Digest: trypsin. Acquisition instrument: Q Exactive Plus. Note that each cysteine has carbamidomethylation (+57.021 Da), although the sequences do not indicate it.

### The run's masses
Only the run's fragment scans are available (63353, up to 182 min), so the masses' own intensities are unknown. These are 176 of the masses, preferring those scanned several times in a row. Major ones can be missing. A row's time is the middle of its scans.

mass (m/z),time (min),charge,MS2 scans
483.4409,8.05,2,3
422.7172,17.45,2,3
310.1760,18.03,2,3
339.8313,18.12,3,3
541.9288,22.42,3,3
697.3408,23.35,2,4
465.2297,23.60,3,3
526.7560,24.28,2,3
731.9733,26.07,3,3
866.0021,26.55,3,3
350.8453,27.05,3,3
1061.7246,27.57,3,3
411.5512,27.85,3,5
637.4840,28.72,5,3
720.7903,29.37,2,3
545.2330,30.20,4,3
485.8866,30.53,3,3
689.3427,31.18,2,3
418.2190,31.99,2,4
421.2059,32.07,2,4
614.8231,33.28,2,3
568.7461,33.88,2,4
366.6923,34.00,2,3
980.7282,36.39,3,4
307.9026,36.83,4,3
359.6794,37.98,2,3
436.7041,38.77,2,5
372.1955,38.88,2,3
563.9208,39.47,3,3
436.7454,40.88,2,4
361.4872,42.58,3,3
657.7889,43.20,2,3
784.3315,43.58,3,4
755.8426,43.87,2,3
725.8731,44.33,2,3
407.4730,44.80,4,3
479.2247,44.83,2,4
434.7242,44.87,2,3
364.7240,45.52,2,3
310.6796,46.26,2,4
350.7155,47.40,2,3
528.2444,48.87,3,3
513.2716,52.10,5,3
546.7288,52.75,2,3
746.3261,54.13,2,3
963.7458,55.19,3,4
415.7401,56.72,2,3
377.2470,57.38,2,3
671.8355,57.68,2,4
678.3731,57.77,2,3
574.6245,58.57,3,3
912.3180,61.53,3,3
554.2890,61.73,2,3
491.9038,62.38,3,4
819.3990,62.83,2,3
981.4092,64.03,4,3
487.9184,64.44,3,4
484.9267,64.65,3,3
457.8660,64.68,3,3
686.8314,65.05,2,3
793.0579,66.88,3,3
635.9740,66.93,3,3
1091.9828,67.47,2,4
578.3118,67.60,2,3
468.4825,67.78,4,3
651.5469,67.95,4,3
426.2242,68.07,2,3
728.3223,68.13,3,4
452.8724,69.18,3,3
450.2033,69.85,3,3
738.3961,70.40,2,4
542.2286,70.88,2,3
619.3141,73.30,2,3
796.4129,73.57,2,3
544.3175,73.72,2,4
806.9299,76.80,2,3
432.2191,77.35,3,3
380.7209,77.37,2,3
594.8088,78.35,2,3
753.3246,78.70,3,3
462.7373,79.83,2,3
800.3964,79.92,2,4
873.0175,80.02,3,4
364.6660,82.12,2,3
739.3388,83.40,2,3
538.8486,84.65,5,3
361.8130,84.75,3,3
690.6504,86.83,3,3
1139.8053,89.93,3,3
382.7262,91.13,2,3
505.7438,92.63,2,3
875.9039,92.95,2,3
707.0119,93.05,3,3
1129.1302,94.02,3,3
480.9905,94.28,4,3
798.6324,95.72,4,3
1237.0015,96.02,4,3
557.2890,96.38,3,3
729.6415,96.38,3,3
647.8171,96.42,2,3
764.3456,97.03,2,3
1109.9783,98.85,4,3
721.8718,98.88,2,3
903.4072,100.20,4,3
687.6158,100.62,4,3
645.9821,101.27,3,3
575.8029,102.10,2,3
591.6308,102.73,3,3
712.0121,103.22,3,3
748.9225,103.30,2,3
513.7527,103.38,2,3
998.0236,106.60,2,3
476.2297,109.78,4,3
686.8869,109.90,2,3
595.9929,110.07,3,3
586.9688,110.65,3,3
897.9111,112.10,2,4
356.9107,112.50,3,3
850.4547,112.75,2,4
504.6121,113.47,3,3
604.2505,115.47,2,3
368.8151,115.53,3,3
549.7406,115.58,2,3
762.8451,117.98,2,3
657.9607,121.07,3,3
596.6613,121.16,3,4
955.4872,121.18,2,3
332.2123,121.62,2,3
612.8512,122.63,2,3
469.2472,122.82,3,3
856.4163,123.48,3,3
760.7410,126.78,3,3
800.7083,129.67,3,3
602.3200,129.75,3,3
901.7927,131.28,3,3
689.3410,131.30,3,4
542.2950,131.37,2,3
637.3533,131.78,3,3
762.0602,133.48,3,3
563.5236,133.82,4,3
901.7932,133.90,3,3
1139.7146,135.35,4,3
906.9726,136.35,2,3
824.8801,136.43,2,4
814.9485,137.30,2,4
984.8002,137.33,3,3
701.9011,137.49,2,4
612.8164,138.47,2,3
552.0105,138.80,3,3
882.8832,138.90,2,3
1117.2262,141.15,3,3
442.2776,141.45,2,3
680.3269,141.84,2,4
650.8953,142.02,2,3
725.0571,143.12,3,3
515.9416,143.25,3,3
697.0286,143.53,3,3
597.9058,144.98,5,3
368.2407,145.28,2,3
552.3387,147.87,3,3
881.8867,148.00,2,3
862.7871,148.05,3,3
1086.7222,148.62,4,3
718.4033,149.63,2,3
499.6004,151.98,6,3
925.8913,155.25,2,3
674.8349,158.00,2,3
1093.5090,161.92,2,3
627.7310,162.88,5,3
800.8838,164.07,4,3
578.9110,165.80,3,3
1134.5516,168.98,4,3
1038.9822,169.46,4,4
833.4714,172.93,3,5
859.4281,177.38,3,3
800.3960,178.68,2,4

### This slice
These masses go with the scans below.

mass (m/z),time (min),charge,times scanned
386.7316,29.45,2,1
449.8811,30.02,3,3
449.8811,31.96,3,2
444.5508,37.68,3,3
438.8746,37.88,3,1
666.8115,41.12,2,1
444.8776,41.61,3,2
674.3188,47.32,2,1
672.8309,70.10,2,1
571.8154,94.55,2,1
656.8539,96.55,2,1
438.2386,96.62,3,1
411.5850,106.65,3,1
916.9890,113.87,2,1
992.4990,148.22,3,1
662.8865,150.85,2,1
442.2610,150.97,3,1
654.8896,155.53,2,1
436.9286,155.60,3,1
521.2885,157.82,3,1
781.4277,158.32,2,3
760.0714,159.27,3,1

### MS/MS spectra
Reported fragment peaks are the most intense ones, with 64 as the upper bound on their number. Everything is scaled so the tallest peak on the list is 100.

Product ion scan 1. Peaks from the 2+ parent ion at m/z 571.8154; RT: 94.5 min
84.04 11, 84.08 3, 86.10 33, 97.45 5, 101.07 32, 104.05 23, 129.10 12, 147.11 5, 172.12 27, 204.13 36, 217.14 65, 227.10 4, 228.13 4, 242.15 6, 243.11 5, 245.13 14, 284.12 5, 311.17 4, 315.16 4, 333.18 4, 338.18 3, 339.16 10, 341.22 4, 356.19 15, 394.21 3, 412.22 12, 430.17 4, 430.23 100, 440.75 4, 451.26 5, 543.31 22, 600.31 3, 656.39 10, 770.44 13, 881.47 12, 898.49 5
Best hit: MLQNLLPEGK
Probability: 99%
Explained peaks:
m/z 430.23: y4
m/z 217.14: a2
m/z 204.13: y2
m/z 86.10: imm L/I
m/z 101.07: imm Q
m/z 104.05: imm M
m/z 543.31: y5
m/z 356.19: int. LQN
m/z 245.13: b2
m/z 770.44: y7
m/z 129.10: y1-H2O
m/z 881.47: y8-NH3
m/z 412.22: y4-H2O
m/z 84.04: imm E-H2O
m/z 656.39: y6
m/z 242.15: int. LQ
m/z 284.12: int. PEG
m/z 898.49: y8
m/z 243.11: int. QN
m/z 147.11: y1
m/z 341.22: int. NLL
m/z 227.10: int. PE
m/z 228.13: int. NL
m/z 333.18: y3
m/z 440.75: y8-H2O(2+)
m/z 315.16: y3-H2O
m/z 600.31: b5
m/z 84.08: imm K-NH3

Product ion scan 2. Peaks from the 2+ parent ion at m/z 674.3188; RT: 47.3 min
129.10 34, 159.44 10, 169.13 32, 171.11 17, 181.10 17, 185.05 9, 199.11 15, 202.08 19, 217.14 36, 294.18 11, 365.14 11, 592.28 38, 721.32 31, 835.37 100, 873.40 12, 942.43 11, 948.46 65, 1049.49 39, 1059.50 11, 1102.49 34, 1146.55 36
Best hit: SNPTLNEYH[Oxidation]TR
Probability: 70%
Explained peaks:
m/z 835.37: y6
m/z 948.46: y7
m/z 1049.49: y8
m/z 592.28: y4
m/z 1146.55: y9
m/z 721.32: y5
m/z 202.08: b2
m/z 181.10: int. PT-H2O
m/z 171.11: int. PT-CO
m/z 199.11: int. PT
m/z 185.05: b2-NH3

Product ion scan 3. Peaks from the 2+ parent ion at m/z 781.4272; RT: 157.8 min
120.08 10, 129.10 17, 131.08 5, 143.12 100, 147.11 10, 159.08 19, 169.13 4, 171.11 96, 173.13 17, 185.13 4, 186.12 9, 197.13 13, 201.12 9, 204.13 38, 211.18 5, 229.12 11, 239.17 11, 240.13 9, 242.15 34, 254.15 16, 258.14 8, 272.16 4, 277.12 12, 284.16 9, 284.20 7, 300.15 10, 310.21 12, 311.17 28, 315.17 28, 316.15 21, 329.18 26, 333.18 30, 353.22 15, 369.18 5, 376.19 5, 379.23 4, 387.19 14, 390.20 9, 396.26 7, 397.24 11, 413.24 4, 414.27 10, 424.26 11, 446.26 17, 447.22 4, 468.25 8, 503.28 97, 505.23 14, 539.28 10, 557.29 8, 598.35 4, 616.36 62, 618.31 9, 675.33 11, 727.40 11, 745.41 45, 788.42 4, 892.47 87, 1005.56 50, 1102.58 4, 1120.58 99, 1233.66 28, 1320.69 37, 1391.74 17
Best hit: GLASLDLFEIGLEGK
Probability: 99%
Explained peaks:
m/z 143.12: a2
m/z 1120.58: y10
m/z 503.28: y5
m/z 171.11: b2
m/z 892.47: y8
m/z 616.36: y6
m/z 1005.56: y9
m/z 745.41: y7
m/z 204.13: y2
m/z 1320.69: y12
m/z 242.15: b3
m/z 333.18: y3
m/z 311.17: b4-H2O
m/z 315.17: y3-H2O
m/z 1233.66: y11
m/z 329.18: b4
m/z 316.15: y3-NH3
m/z 159.08: int. AS
m/z 446.26: y4
m/z 1391.74: y13
m/z 173.13: int. SL-CO
m/z 129.10: y1-H2O
m/z 254.15: int. LAS-H2O
m/z 505.23: int. DLFE
m/z 387.19: int. ASLD
m/z 277.12: int. FE
m/z 727.40: y7-H2O
m/z 229.12: int. LD
m/z 424.26: b5-H2O
m/z 120.08: imm F
m/z 147.11: y1
m/z 539.28: b6-H2O
m/z 300.15: int. EIG
m/z 390.20: int. LFE
m/z 201.12: int. SL
m/z 186.12: y2-H2O
m/z 557.29: b6
m/z 284.20: int. IGL
m/z 376.19: int. DLF
m/z 131.08: int. AS-CO
m/z 447.22: int. FEIG
m/z 185.13: int. LA
m/z 272.16: int. LAS
m/z 1102.58: y10-H2O
m/z 598.35: y6-H2O
m/z 413.24: int. EIGL

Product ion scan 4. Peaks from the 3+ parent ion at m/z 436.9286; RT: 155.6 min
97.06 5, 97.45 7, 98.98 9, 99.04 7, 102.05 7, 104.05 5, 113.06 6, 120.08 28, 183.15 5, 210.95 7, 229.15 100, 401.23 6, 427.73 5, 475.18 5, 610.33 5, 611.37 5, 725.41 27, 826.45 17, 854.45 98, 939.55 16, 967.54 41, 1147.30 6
Best hit: MLRPLNELLPL
Probability: 99%
Explained peaks:
m/z 229.15: y2
m/z 854.45: b7
m/z 967.54: b8
m/z 725.41: b6
m/z 826.45: a7
m/z 102.05: imm E
m/z 401.23: b3
m/z 427.73: b7(2+)
m/z 611.37: b5
m/z 104.05: imm M

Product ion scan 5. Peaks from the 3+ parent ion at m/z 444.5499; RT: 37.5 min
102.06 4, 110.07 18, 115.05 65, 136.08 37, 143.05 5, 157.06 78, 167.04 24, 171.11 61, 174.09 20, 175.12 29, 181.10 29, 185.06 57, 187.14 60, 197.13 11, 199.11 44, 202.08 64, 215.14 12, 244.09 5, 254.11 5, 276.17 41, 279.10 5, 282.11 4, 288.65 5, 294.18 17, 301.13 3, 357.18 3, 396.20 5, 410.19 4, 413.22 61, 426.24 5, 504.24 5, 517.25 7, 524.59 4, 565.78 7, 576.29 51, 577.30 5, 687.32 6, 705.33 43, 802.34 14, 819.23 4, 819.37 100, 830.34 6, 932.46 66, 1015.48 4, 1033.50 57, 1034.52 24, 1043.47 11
Best hit: SNPTLNEYHTR
Probability: 99%
Explained peaks:
m/z 819.37: y6
m/z 932.46: y7
m/z 202.08: b2
m/z 413.22: y3
m/z 171.11: int. PT-CO
m/z 187.14: int. TL-CO
m/z 185.06: b2-NH3
m/z 1033.50: y8
m/z 576.29: y4
m/z 199.11: int. PT
m/z 705.33: y5
m/z 276.17: y2
m/z 136.08: imm Y
m/z 181.10: int. PT-H2O
m/z 175.12: y1
m/z 174.09: a2
m/z 110.07: imm H
m/z 802.34: y6-NH3
m/z 215.14: int. TL
m/z 197.13: int. TL-H2O
m/z 565.78: y9(2+)
m/z 517.25: y8(2+)
m/z 687.32: y5-H2O
m/z 244.09: int. NE
m/z 396.20: y3-NH3
m/z 288.65: y4(2+)
m/z 426.24: int. NPTL
m/z 282.11: b3-NH3
m/z 102.06: imm E
m/z 410.19: y6(2+)
m/z 357.18: int. LNE
m/z 301.13: int. YH

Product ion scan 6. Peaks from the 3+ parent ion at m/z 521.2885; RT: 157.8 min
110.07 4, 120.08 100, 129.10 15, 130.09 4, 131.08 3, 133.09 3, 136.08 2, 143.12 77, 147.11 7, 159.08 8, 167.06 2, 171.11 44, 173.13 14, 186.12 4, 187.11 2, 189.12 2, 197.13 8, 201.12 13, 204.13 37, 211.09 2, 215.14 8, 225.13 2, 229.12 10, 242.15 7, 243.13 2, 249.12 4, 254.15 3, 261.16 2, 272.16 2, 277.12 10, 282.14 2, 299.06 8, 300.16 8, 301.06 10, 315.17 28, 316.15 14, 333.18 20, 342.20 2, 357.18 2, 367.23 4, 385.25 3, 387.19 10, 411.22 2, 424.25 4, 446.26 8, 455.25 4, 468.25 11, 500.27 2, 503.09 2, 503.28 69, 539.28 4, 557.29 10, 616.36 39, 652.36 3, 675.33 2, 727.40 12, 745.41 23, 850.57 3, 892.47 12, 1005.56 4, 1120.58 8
The same neutral mass as scan 3, at another charge and at about the same time. Recurring here: that scan's y3, y4, y5, y6, y7, y8, y9 and y10.
Best hit: GLASLDLFEIGLEGK
Probability: 99%
Explained peaks:
m/z 120.08: imm F
m/z 143.12: a2
m/z 503.28: y5
m/z 171.11: b2
m/z 616.36: y6
m/z 204.13: y2
m/z 315.17: y3-H2O
m/z 745.41: y7
m/z 333.18: y3
m/z 129.10: y1-H2O
m/z 173.13: int. SL-CO
m/z 316.15: y3-NH3
m/z 201.12: int. SL
m/z 892.47: y8
m/z 727.40: y7-H2O
m/z 557.29: b6
m/z 387.19: int. ASLD
m/z 229.12: int. LD
m/z 277.12: int. FE
m/z 446.26: y4
m/z 300.16: int. EIG
m/z 1120.58: y10
m/z 159.08: int. AS
m/z 242.15: b3
m/z 147.11: y1
m/z 249.12: int. FE-CO
m/z 539.28: b6-H2O
m/z 186.12: y2-H2O
m/z 130.09: y1-NH3
m/z 1005.56: y9
m/z 424.25: b5-H2O
m/z 385.25: int. LASL
m/z 131.08: int. AS-CO
m/z 254.15: int. LAS-H2O
m/z 652.36: b7-H2O
m/z 261.16: int. LF
m/z 342.20: int. LDL
m/z 357.18: int. GLEG
m/z 272.16: int. LAS
m/z 282.14: int. EIG-H2O
m/z 187.11: y2-NH3

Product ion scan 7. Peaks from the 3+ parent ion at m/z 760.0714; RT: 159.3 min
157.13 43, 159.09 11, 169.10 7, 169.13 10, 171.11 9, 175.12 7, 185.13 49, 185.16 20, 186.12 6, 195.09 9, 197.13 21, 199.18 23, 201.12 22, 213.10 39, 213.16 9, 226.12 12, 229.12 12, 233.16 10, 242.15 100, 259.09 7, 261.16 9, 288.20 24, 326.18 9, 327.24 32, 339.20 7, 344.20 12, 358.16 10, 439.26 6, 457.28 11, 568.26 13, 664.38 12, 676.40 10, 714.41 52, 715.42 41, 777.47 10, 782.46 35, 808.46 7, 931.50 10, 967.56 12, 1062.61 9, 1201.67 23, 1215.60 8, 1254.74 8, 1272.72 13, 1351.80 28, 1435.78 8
Best hit: LAGLVEEMYAAYGKPVFLIGH
Probability: 99%
Explained peaks:
m/z 242.15: b3
m/z 185.13: b2
m/z 157.13: a2
m/z 213.10: y2
m/z 782.46: y7
m/z 1201.67: y11
m/z 201.12: int. VE-CO
m/z 197.13: int. PV
m/z 185.16: int. LV-CO
m/z 1272.72: y12
m/z 229.12: int. VE
m/z 967.56: y9
m/z 344.20: int. PVF
m/z 457.28: int. PVFL
m/z 169.13: int. PV-CO
m/z 358.16: int. VEE
m/z 233.16: int. FL-CO
m/z 171.11: int. GL
m/z 195.09: y2-H2O
m/z 261.16: int. FL
m/z 213.16: int. LV
m/z 326.18: y3
m/z 1435.78: y13
m/z 259.09: int. EE
m/z 439.26: y4
m/z 186.12: int. GK

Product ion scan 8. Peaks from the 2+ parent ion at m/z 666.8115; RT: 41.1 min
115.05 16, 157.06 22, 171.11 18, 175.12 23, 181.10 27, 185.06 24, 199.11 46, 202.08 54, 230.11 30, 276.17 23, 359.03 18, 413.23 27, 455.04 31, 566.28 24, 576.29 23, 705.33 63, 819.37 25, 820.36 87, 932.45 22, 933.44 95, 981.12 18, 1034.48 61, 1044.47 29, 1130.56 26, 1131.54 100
Relative to scan 5, the neutral mass is about 0.98 Da heavier. Recurring here: that scan's b2, y1, y2, y3, y4 and y5. Shifted by that mass, divided by the ion's charge: scan 5's y6 to 820.36, y7 to 933.44, y8 to 1034.48, y9(2+) to 566.28.
Best hit: SNPTLN[Deamidated]EYHTR
Probability: 99%
Explained peaks:
m/z 1131.54: y9
m/z 933.44: y7
m/z 820.36: y6
m/z 705.33: y5
m/z 1034.48: y8
m/z 202.08: b2
m/z 199.11: int. PT
m/z 413.23: y3
m/z 181.10: int. PT-H2O
m/z 185.06: b2-NH3
m/z 566.28: y9(2+)
m/z 175.12: y1
m/z 276.17: y2
m/z 576.29: y4
m/z 171.11: int. PT-CO

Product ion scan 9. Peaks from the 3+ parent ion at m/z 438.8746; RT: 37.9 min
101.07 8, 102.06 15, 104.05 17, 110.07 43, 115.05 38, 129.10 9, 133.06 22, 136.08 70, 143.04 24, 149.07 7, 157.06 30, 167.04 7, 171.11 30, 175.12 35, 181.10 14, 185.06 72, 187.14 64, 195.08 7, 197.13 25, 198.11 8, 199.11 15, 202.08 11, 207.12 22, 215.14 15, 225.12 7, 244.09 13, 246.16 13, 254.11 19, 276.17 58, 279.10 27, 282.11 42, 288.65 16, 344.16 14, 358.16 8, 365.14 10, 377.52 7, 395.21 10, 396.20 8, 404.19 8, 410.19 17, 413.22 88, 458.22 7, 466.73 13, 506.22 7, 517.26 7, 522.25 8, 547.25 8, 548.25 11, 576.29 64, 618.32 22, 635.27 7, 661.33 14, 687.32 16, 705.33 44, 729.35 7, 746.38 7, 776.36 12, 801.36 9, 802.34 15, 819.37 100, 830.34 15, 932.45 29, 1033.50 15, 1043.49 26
Compared with scan 5, this peptide measures about 17.03 Da lighter. Shared peaks include that scan's y4, y4(2+), y5, y6, y6(2+), y7, y8 and y8(2+). Moved by the same mass: scan 5's b2 to 185.06.
Best hit: SN[Ammonia-loss]PTLNEYHTR
Probability: 70%
Explained peaks:
m/z 819.37: y6
m/z 413.22: y3
m/z 185.06: b2
m/z 136.08: imm Y
m/z 576.29: y4
m/z 187.14: int. TL-CO
m/z 276.17: y2
m/z 705.33: y5
m/z 110.07: imm H
m/z 282.11: b3
m/z 175.12: y1
m/z 171.11: int. PT-CO
m/z 157.06: a2
m/z 932.45: y7
m/z 197.13: int. TL-H2O
m/z 207.12: y3(2+)
m/z 254.11: a3
m/z 410.19: y6(2+)
m/z 687.32: y5-H2O
m/z 288.65: y4(2+)
m/z 102.06: imm E
m/z 802.34: y6-NH3
m/z 199.11: int. PT
m/z 215.14: int. TL
m/z 1033.50: y8
m/z 181.10: int. PT-H2O
m/z 344.16: y5-H2O(2+)
m/z 244.09: int. NE
m/z 466.73: y7(2+)
m/z 395.21: y3-H2O
m/z 365.14: b4-H2O
m/z 801.36: y6-H2O
m/z 198.11: y3-H2O(2+)
m/z 396.20: y3-NH3
m/z 377.52: y9(3+)
m/z 195.08: int. N[Ammonia-loss]P
m/z 458.22: y7-NH3(2+)
m/z 167.04: b2-H2O
m/z 517.26: y8(2+)

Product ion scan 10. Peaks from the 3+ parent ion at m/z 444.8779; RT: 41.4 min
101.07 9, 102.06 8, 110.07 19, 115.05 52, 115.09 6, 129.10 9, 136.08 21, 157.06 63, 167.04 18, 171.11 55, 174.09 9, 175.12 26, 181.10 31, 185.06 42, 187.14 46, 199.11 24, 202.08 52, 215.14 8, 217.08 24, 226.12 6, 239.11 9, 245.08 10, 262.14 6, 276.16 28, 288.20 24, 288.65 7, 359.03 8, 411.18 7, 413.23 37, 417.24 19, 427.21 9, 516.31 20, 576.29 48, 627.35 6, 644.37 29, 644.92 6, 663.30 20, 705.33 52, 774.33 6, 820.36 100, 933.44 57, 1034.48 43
The same neutral mass as scan 8, at another charge and at about the same time. Recurring here: scan 8's y1, y2, y3, y4, y5, y6, y7 and y8.
Best hit: SNPTLN[Deamidated]EYHTR
Probability: 99%
Explained peaks:
m/z 820.36: y6
m/z 933.44: y7
m/z 171.11: int. PT-CO
m/z 202.08: b2
m/z 705.33: y5
m/z 576.29: y4
m/z 187.14: int. TL-CO
m/z 1034.48: y8
m/z 185.06: b2-NH3
m/z 413.23: y3
m/z 181.10: int. PT-H2O
m/z 276.16: y2
m/z 175.12: y1
m/z 199.11: int. PT
m/z 217.08: int. N[Deamidated]E-CO
m/z 136.08: imm Y
m/z 110.07: imm H
m/z 245.08: int. N[Deamidated]E
m/z 174.09: a2
m/z 427.21: int. PTLN[Deamidated]
m/z 239.11: int. HT
m/z 102.06: imm E
m/z 215.14: int. TL
m/z 288.65: y4(2+)

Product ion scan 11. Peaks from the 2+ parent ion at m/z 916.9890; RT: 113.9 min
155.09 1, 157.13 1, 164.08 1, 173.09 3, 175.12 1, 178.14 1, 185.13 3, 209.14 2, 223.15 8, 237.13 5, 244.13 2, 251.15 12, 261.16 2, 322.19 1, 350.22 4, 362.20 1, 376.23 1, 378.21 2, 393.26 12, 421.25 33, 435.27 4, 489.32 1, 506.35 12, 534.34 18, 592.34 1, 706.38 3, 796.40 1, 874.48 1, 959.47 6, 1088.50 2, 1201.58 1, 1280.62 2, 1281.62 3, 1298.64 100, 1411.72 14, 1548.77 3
Best hit: ALVHLPLEYNSAVYSR as its M+1 isotope
Probability: 99%
Explained peaks:
m/z 1298.64: y11
m/z 421.25: b4
m/z 534.34: b5
m/z 1411.72: y12
m/z 393.26: a4
m/z 506.35: a5
m/z 251.15: int. HL
m/z 223.15: int. HL-CO
m/z 959.47: y8
m/z 237.13: int. VH
m/z 350.22: int. LVH
m/z 1281.62: y11-NH3
m/z 1548.77: y13
m/z 185.13: b2
m/z 1088.50: y9
m/z 1280.62: y11-H2O
m/z 209.14: int. VH-CO
m/z 157.13: a2
m/z 1201.58: y10
m/z 796.40: y7
m/z 175.12: y1

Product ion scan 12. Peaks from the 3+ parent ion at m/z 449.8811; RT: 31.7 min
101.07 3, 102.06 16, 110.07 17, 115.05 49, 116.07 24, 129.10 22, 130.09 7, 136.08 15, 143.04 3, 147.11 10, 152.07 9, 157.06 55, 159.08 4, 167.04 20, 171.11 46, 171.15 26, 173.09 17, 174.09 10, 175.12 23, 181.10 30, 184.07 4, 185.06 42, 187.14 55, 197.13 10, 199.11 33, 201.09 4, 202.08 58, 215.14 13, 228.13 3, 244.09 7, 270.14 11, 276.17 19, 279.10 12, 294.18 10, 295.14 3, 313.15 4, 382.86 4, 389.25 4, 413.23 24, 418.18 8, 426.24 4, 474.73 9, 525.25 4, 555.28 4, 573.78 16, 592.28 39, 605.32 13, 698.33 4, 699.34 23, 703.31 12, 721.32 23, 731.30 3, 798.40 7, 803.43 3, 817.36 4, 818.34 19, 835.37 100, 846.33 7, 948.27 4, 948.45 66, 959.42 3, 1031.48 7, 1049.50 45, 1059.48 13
Best hit: SNPTLNEYH[Oxidation]TR
Probability: 35%
Explained peaks:
m/z 835.37: y6
m/z 948.45: y7
m/z 202.08: b2
m/z 187.14: int. TL-CO
m/z 171.11: int. PT-CO
m/z 1049.50: y8
m/z 185.06: b2-NH3
m/z 592.28: y4
m/z 199.11: int. PT
m/z 181.10: int. PT-H2O
m/z 175.12: y1
m/z 721.32: y5
m/z 276.17: y2
m/z 818.34: y6-NH3
m/z 110.07: imm H
m/z 102.06: imm E
m/z 573.78: y9(2+)
m/z 136.08: imm Y
m/z 215.14: int. TL
m/z 703.31: y5-H2O
m/z 197.13: int. TL-H2O
m/z 174.09: a2
m/z 474.73: y7(2+)
m/z 418.18: y6(2+)
m/z 244.09: int. NE
m/z 1031.48: y8-H2O
m/z 555.28: int. PTLNE
m/z 817.36: y6-H2O
m/z 525.25: y8(2+)
m/z 382.86: y9(3+)
m/z 426.24: int. NPTL
m/z 313.15: int. NPT
m/z 184.07: b2-H2O
m/z 228.13: int. LN
m/z 295.14: int. NPT-H2O

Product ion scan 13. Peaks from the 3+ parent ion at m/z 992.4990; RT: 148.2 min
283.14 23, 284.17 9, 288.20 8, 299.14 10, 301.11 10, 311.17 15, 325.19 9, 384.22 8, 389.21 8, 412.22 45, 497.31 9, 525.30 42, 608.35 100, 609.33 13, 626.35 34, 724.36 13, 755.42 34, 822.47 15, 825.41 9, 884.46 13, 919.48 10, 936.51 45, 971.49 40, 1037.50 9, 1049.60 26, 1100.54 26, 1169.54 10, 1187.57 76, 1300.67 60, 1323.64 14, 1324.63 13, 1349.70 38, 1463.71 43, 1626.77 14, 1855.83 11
Best hit: LPSNITPVNLANDYYLSESEFPNLHK
Probability: 98%
Explained peaks:
m/z 608.35: y5
m/z 1187.57: y10
m/z 1300.67: y11
m/z 936.51: b9
m/z 412.22: b4
m/z 1463.71: y12
m/z 525.30: b5
m/z 971.49: y8
m/z 1349.70: b13
m/z 626.35: b6
m/z 755.42: y6
m/z 1049.60: b10
m/z 1100.54: y9
m/z 311.17: int. PVN
m/z 822.47: b8
m/z 1626.77: y13
m/z 609.33: b6-NH3
m/z 884.46: y7
m/z 1855.83: y15
m/z 1169.54: y10-H2O
m/z 919.48: b9-NH3
m/z 301.11: int. AND
m/z 299.14: int. PSN
m/z 284.17: y2
m/z 497.31: a5
m/z 325.19: int. PNL
m/z 384.22: a4

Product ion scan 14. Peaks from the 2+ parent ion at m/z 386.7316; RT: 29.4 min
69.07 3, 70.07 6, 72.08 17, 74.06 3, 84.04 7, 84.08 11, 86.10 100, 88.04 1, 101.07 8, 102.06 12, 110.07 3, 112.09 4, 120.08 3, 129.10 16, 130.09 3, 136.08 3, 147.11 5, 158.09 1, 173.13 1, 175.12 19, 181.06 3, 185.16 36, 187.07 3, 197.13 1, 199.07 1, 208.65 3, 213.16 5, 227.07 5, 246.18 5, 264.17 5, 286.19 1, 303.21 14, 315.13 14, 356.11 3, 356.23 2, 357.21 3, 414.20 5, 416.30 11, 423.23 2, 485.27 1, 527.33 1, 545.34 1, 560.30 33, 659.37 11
Best hit: IVGEQVK
Probability: 95%
Explained peaks:
m/z 86.10: imm L/I
m/z 185.16: a2
m/z 560.30: y5
m/z 72.08: imm V
m/z 129.10: y1-H2O
m/z 315.13: int. GEQ
m/z 102.06: imm E
m/z 659.37: y6
m/z 84.08: imm K-NH3
m/z 101.07: imm Q
m/z 84.04: imm E-H2O
m/z 147.11: y1
m/z 414.20: int. VGEQ
m/z 213.16: b2
m/z 246.18: y2
m/z 130.09: y1-NH3
m/z 187.07: int. GE
m/z 357.21: y3-NH3
m/z 356.23: y3-H2O
m/z 485.27: y4-H2O

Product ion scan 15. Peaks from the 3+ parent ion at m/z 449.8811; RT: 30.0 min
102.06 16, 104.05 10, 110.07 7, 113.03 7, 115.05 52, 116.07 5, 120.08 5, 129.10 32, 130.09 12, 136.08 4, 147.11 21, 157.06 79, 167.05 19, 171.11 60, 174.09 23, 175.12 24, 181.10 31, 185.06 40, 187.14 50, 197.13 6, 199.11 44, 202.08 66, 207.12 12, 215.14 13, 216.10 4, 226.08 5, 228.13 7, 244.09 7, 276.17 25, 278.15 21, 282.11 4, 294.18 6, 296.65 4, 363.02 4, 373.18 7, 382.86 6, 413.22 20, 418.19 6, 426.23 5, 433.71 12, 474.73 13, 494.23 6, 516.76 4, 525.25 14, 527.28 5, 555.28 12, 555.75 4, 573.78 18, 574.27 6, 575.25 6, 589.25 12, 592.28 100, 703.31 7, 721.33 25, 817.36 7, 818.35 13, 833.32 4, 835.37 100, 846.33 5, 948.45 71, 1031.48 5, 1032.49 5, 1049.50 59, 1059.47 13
Best hit: no peptide assigned

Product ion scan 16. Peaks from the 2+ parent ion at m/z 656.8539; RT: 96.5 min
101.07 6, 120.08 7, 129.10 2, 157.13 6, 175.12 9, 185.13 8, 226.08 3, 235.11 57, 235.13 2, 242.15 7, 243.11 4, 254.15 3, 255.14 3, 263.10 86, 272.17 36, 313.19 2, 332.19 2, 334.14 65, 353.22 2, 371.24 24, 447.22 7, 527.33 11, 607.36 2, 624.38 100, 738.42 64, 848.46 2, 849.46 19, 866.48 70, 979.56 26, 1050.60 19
Best hit: DFALQNPGVVPR
Probability: 99%
Explained peaks:
m/z 624.38: y6
m/z 263.10: b2
m/z 866.48: y8
m/z 334.14: b3
m/z 738.42: y7
m/z 235.11: a2
m/z 272.17: y2
m/z 979.56: y9
m/z 371.24: y3
m/z 849.46: y8-NH3
m/z 1050.60: y10
m/z 527.33: y5
m/z 175.12: y1
m/z 185.13: int. AL
m/z 447.22: b4
m/z 242.15: int. LQ
m/z 120.08: imm F
m/z 157.13: int. AL-CO
m/z 101.07: imm Q
m/z 243.11: int. QN
m/z 255.14: y2-NH3
m/z 254.15: int. PGV
m/z 607.36: y6-NH3
m/z 332.19: int. FAL
m/z 313.19: int. ALQ
m/z 353.22: int. PGVV

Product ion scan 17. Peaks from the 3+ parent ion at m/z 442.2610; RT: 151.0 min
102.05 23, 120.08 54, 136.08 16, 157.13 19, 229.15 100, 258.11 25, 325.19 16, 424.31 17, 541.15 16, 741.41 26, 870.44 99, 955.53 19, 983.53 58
Relative to scan 4, this peptide measures about 16.00 Da heavier. Shared peaks include that scan's y2. Moved by the same mass: that scan's b6 to 741.41, b7 to 870.44, b8 to 983.53.
Best hit: M[Oxidation]LRPLNELLPL
Probability: 80%
Explained peaks:
m/z 229.15: y2
m/z 870.44: b7
m/z 983.53: b8
m/z 741.41: b6
m/z 102.05: imm E
m/z 325.19: int. PLN

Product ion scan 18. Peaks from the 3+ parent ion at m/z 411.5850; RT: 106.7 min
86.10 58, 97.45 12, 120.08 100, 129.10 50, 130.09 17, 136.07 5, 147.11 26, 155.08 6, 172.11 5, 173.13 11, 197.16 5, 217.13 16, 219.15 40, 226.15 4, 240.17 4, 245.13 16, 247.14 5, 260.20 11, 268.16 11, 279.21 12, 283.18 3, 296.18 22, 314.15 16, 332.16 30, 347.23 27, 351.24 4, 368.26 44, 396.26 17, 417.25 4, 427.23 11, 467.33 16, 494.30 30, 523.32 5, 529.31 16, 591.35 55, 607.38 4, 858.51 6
Best hit: FVKPGIPFSIK
Probability: 99%
Explained peaks:
m/z 120.08: imm F
m/z 86.10: imm L/I
m/z 591.35: y5
m/z 129.10: y1-H2O
m/z 219.15: a2
m/z 494.30: y4
m/z 332.16: int. PFS
m/z 347.23: y3
m/z 147.11: y1
m/z 296.18: y5(2+)
m/z 130.09: y1-NH3
m/z 396.26: int. KPGI
m/z 529.31: b5
m/z 314.15: int. PFS-H2O
m/z 245.13: int. PF
m/z 217.13: int. PF-CO
m/z 268.16: int. PGI
m/z 260.20: y2
m/z 155.08: int. PG
m/z 858.51: y8
m/z 247.14: b2
m/z 226.15: int. KP
m/z 283.18: int. KPG

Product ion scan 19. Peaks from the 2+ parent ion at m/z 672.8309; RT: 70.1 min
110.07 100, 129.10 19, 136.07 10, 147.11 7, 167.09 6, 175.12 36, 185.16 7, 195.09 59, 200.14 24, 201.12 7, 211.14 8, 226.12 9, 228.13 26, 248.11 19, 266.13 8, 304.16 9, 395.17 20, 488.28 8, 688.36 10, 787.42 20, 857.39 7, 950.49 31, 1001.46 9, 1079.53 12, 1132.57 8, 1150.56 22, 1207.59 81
Best hit: HGAEYVAEALER
Probability: 99%
Explained peaks:
m/z 110.07: imm H
m/z 1207.59: y11
m/z 195.09: b2
m/z 175.12: y1
m/z 950.49: y8
m/z 1150.56: y10
m/z 787.42: y7
m/z 395.17: b4
m/z 248.11: b3-H2O
m/z 1079.53: y9
m/z 688.36: y6
m/z 136.07: imm Y
m/z 304.16: y2
m/z 266.13: b3
m/z 1132.57: y10-H2O
m/z 488.28: y4
m/z 857.39: b8
m/z 167.09: a2

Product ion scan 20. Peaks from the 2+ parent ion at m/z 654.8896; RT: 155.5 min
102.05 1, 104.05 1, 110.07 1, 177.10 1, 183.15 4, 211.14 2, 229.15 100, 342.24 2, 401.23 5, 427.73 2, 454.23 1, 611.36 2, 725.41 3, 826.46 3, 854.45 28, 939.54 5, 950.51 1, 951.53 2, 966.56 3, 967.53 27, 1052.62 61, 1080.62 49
Same neutral mass as scan 4, in a different charge state and at about the same time. The peaks in common include scan 4's b3, b5, b6, b7, b7(2+), b8 and y2.
Best hit: MLRPLNELLPL
Probability: 99%
Explained peaks:
m/z 229.15: y2
m/z 1052.62: a9
m/z 1080.62: b9
m/z 854.45: b7
m/z 967.53: b8
m/z 401.23: b3
m/z 939.54: a8
m/z 725.41: b6
m/z 826.46: a7
m/z 427.73: b7(2+)
m/z 342.24: y3
m/z 211.14: y2-H2O
m/z 611.36: b5
m/z 104.05: imm M
m/z 102.05: imm E
m/z 454.23: int. PLNE
m/z 950.51: b8-NH3

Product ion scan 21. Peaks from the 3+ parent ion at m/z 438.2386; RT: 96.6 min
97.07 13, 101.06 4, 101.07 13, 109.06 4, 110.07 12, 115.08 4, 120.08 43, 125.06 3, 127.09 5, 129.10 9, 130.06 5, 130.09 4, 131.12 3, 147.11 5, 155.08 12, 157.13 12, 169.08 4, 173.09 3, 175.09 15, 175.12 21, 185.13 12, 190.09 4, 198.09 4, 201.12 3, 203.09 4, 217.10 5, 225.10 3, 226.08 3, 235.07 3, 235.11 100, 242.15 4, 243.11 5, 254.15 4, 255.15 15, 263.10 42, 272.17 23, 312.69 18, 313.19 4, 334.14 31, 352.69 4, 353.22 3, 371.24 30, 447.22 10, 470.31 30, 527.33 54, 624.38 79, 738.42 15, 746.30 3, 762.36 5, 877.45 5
The same neutral mass as scan 16, in a different charge state and at about the same time. The peaks in common include that scan's b3, b4, y1, y2, y3, y5, y6 and y7.
Best hit: DFALQNPGVVPR
Probability: 99%
Explained peaks:
m/z 235.11: a2
m/z 624.38: y6
m/z 527.33: y5
m/z 120.08: imm F
m/z 263.10: b2
m/z 334.14: b3
m/z 470.31: y4
m/z 371.24: y3
m/z 272.17: y2
m/z 175.12: y1
m/z 312.69: y6(2+)
m/z 255.15: y2-NH3
m/z 738.42: y7
m/z 101.07: imm Q
m/z 157.13: int. AL-CO
m/z 185.13: int. AL
m/z 155.08: int. PG
m/z 447.22: b4
m/z 127.09: int. PG-CO
m/z 243.11: int. QN
m/z 242.15: int. LQ
m/z 254.15: int. PGV
m/z 313.19: int. ALQ

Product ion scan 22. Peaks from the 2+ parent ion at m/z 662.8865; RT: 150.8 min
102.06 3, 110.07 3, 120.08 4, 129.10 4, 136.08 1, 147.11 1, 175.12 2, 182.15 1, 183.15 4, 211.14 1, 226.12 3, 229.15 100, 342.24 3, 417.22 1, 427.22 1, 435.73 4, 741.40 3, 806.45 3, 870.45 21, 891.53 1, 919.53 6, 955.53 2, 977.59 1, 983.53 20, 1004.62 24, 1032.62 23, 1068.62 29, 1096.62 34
Compared with scan 20, this peptide measures about 15.99 Da heavier. Recurring here: that scan's y2 and y3. Shifted by that mass, divided by the ion's charge: that scan's b3 to 417.22, b6 to 741.40, b7 to 870.45, b7(2+) to 435.73, b8 to 983.53.
Best hit: M[Oxidation]LRPLNELLPL
Probability: 99%
Explained peaks:
m/z 229.15: y2
m/z 1096.62: b9
m/z 1068.62: a9
m/z 1032.62: b9-CH4SO
m/z 870.45: b7
m/z 983.53: b8
m/z 919.53: b8-CH4SO
m/z 435.73: b7(2+)
m/z 102.06: imm E
m/z 741.40: b6
m/z 342.24: y3
m/z 806.45: b7-CH4SO
m/z 417.22: b3
m/z 211.14: y2-H2O
m/z 427.22: b7-NH3(2+)

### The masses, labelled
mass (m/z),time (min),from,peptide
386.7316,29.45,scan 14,IVGEQVK
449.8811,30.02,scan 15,unknown
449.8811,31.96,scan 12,SNPTLNEYH[Oxidation]TR (only a guess)
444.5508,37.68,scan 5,SNPTLNEYHTR
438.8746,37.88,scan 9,SN[Ammonia-loss]PTLNEYHTR (uncertain)
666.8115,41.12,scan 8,SNPTLN[Deamidated]EYHTR
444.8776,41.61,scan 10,SNPTLN[Deamidated]EYHTR
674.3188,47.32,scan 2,SNPTLNEYH[Oxidation]TR (uncertain)
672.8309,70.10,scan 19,HGAEYVAEALER
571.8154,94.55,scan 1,MLQNLLPEGK
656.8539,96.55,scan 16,DFALQNPGVVPR
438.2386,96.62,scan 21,DFALQNPGVVPR
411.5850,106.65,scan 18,FVKPGIPFSIK
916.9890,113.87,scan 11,ALVHLPLEYNSAVYSR as its M+1 isotope
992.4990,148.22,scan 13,LPSNITPVNLANDYYLSESEFPNLHK
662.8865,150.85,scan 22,M[Oxidation]LRPLNELLPL
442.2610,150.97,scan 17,M[Oxidation]LRPLNELLPL (uncertain)
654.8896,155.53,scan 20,MLRPLNELLPL
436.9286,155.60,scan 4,MLRPLNELLPL
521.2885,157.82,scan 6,GLASLDLFEIGLEGK
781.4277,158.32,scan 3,GLASLDLFEIGLEGK
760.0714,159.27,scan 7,LAGLVEEMYAAYGKPVFLIGH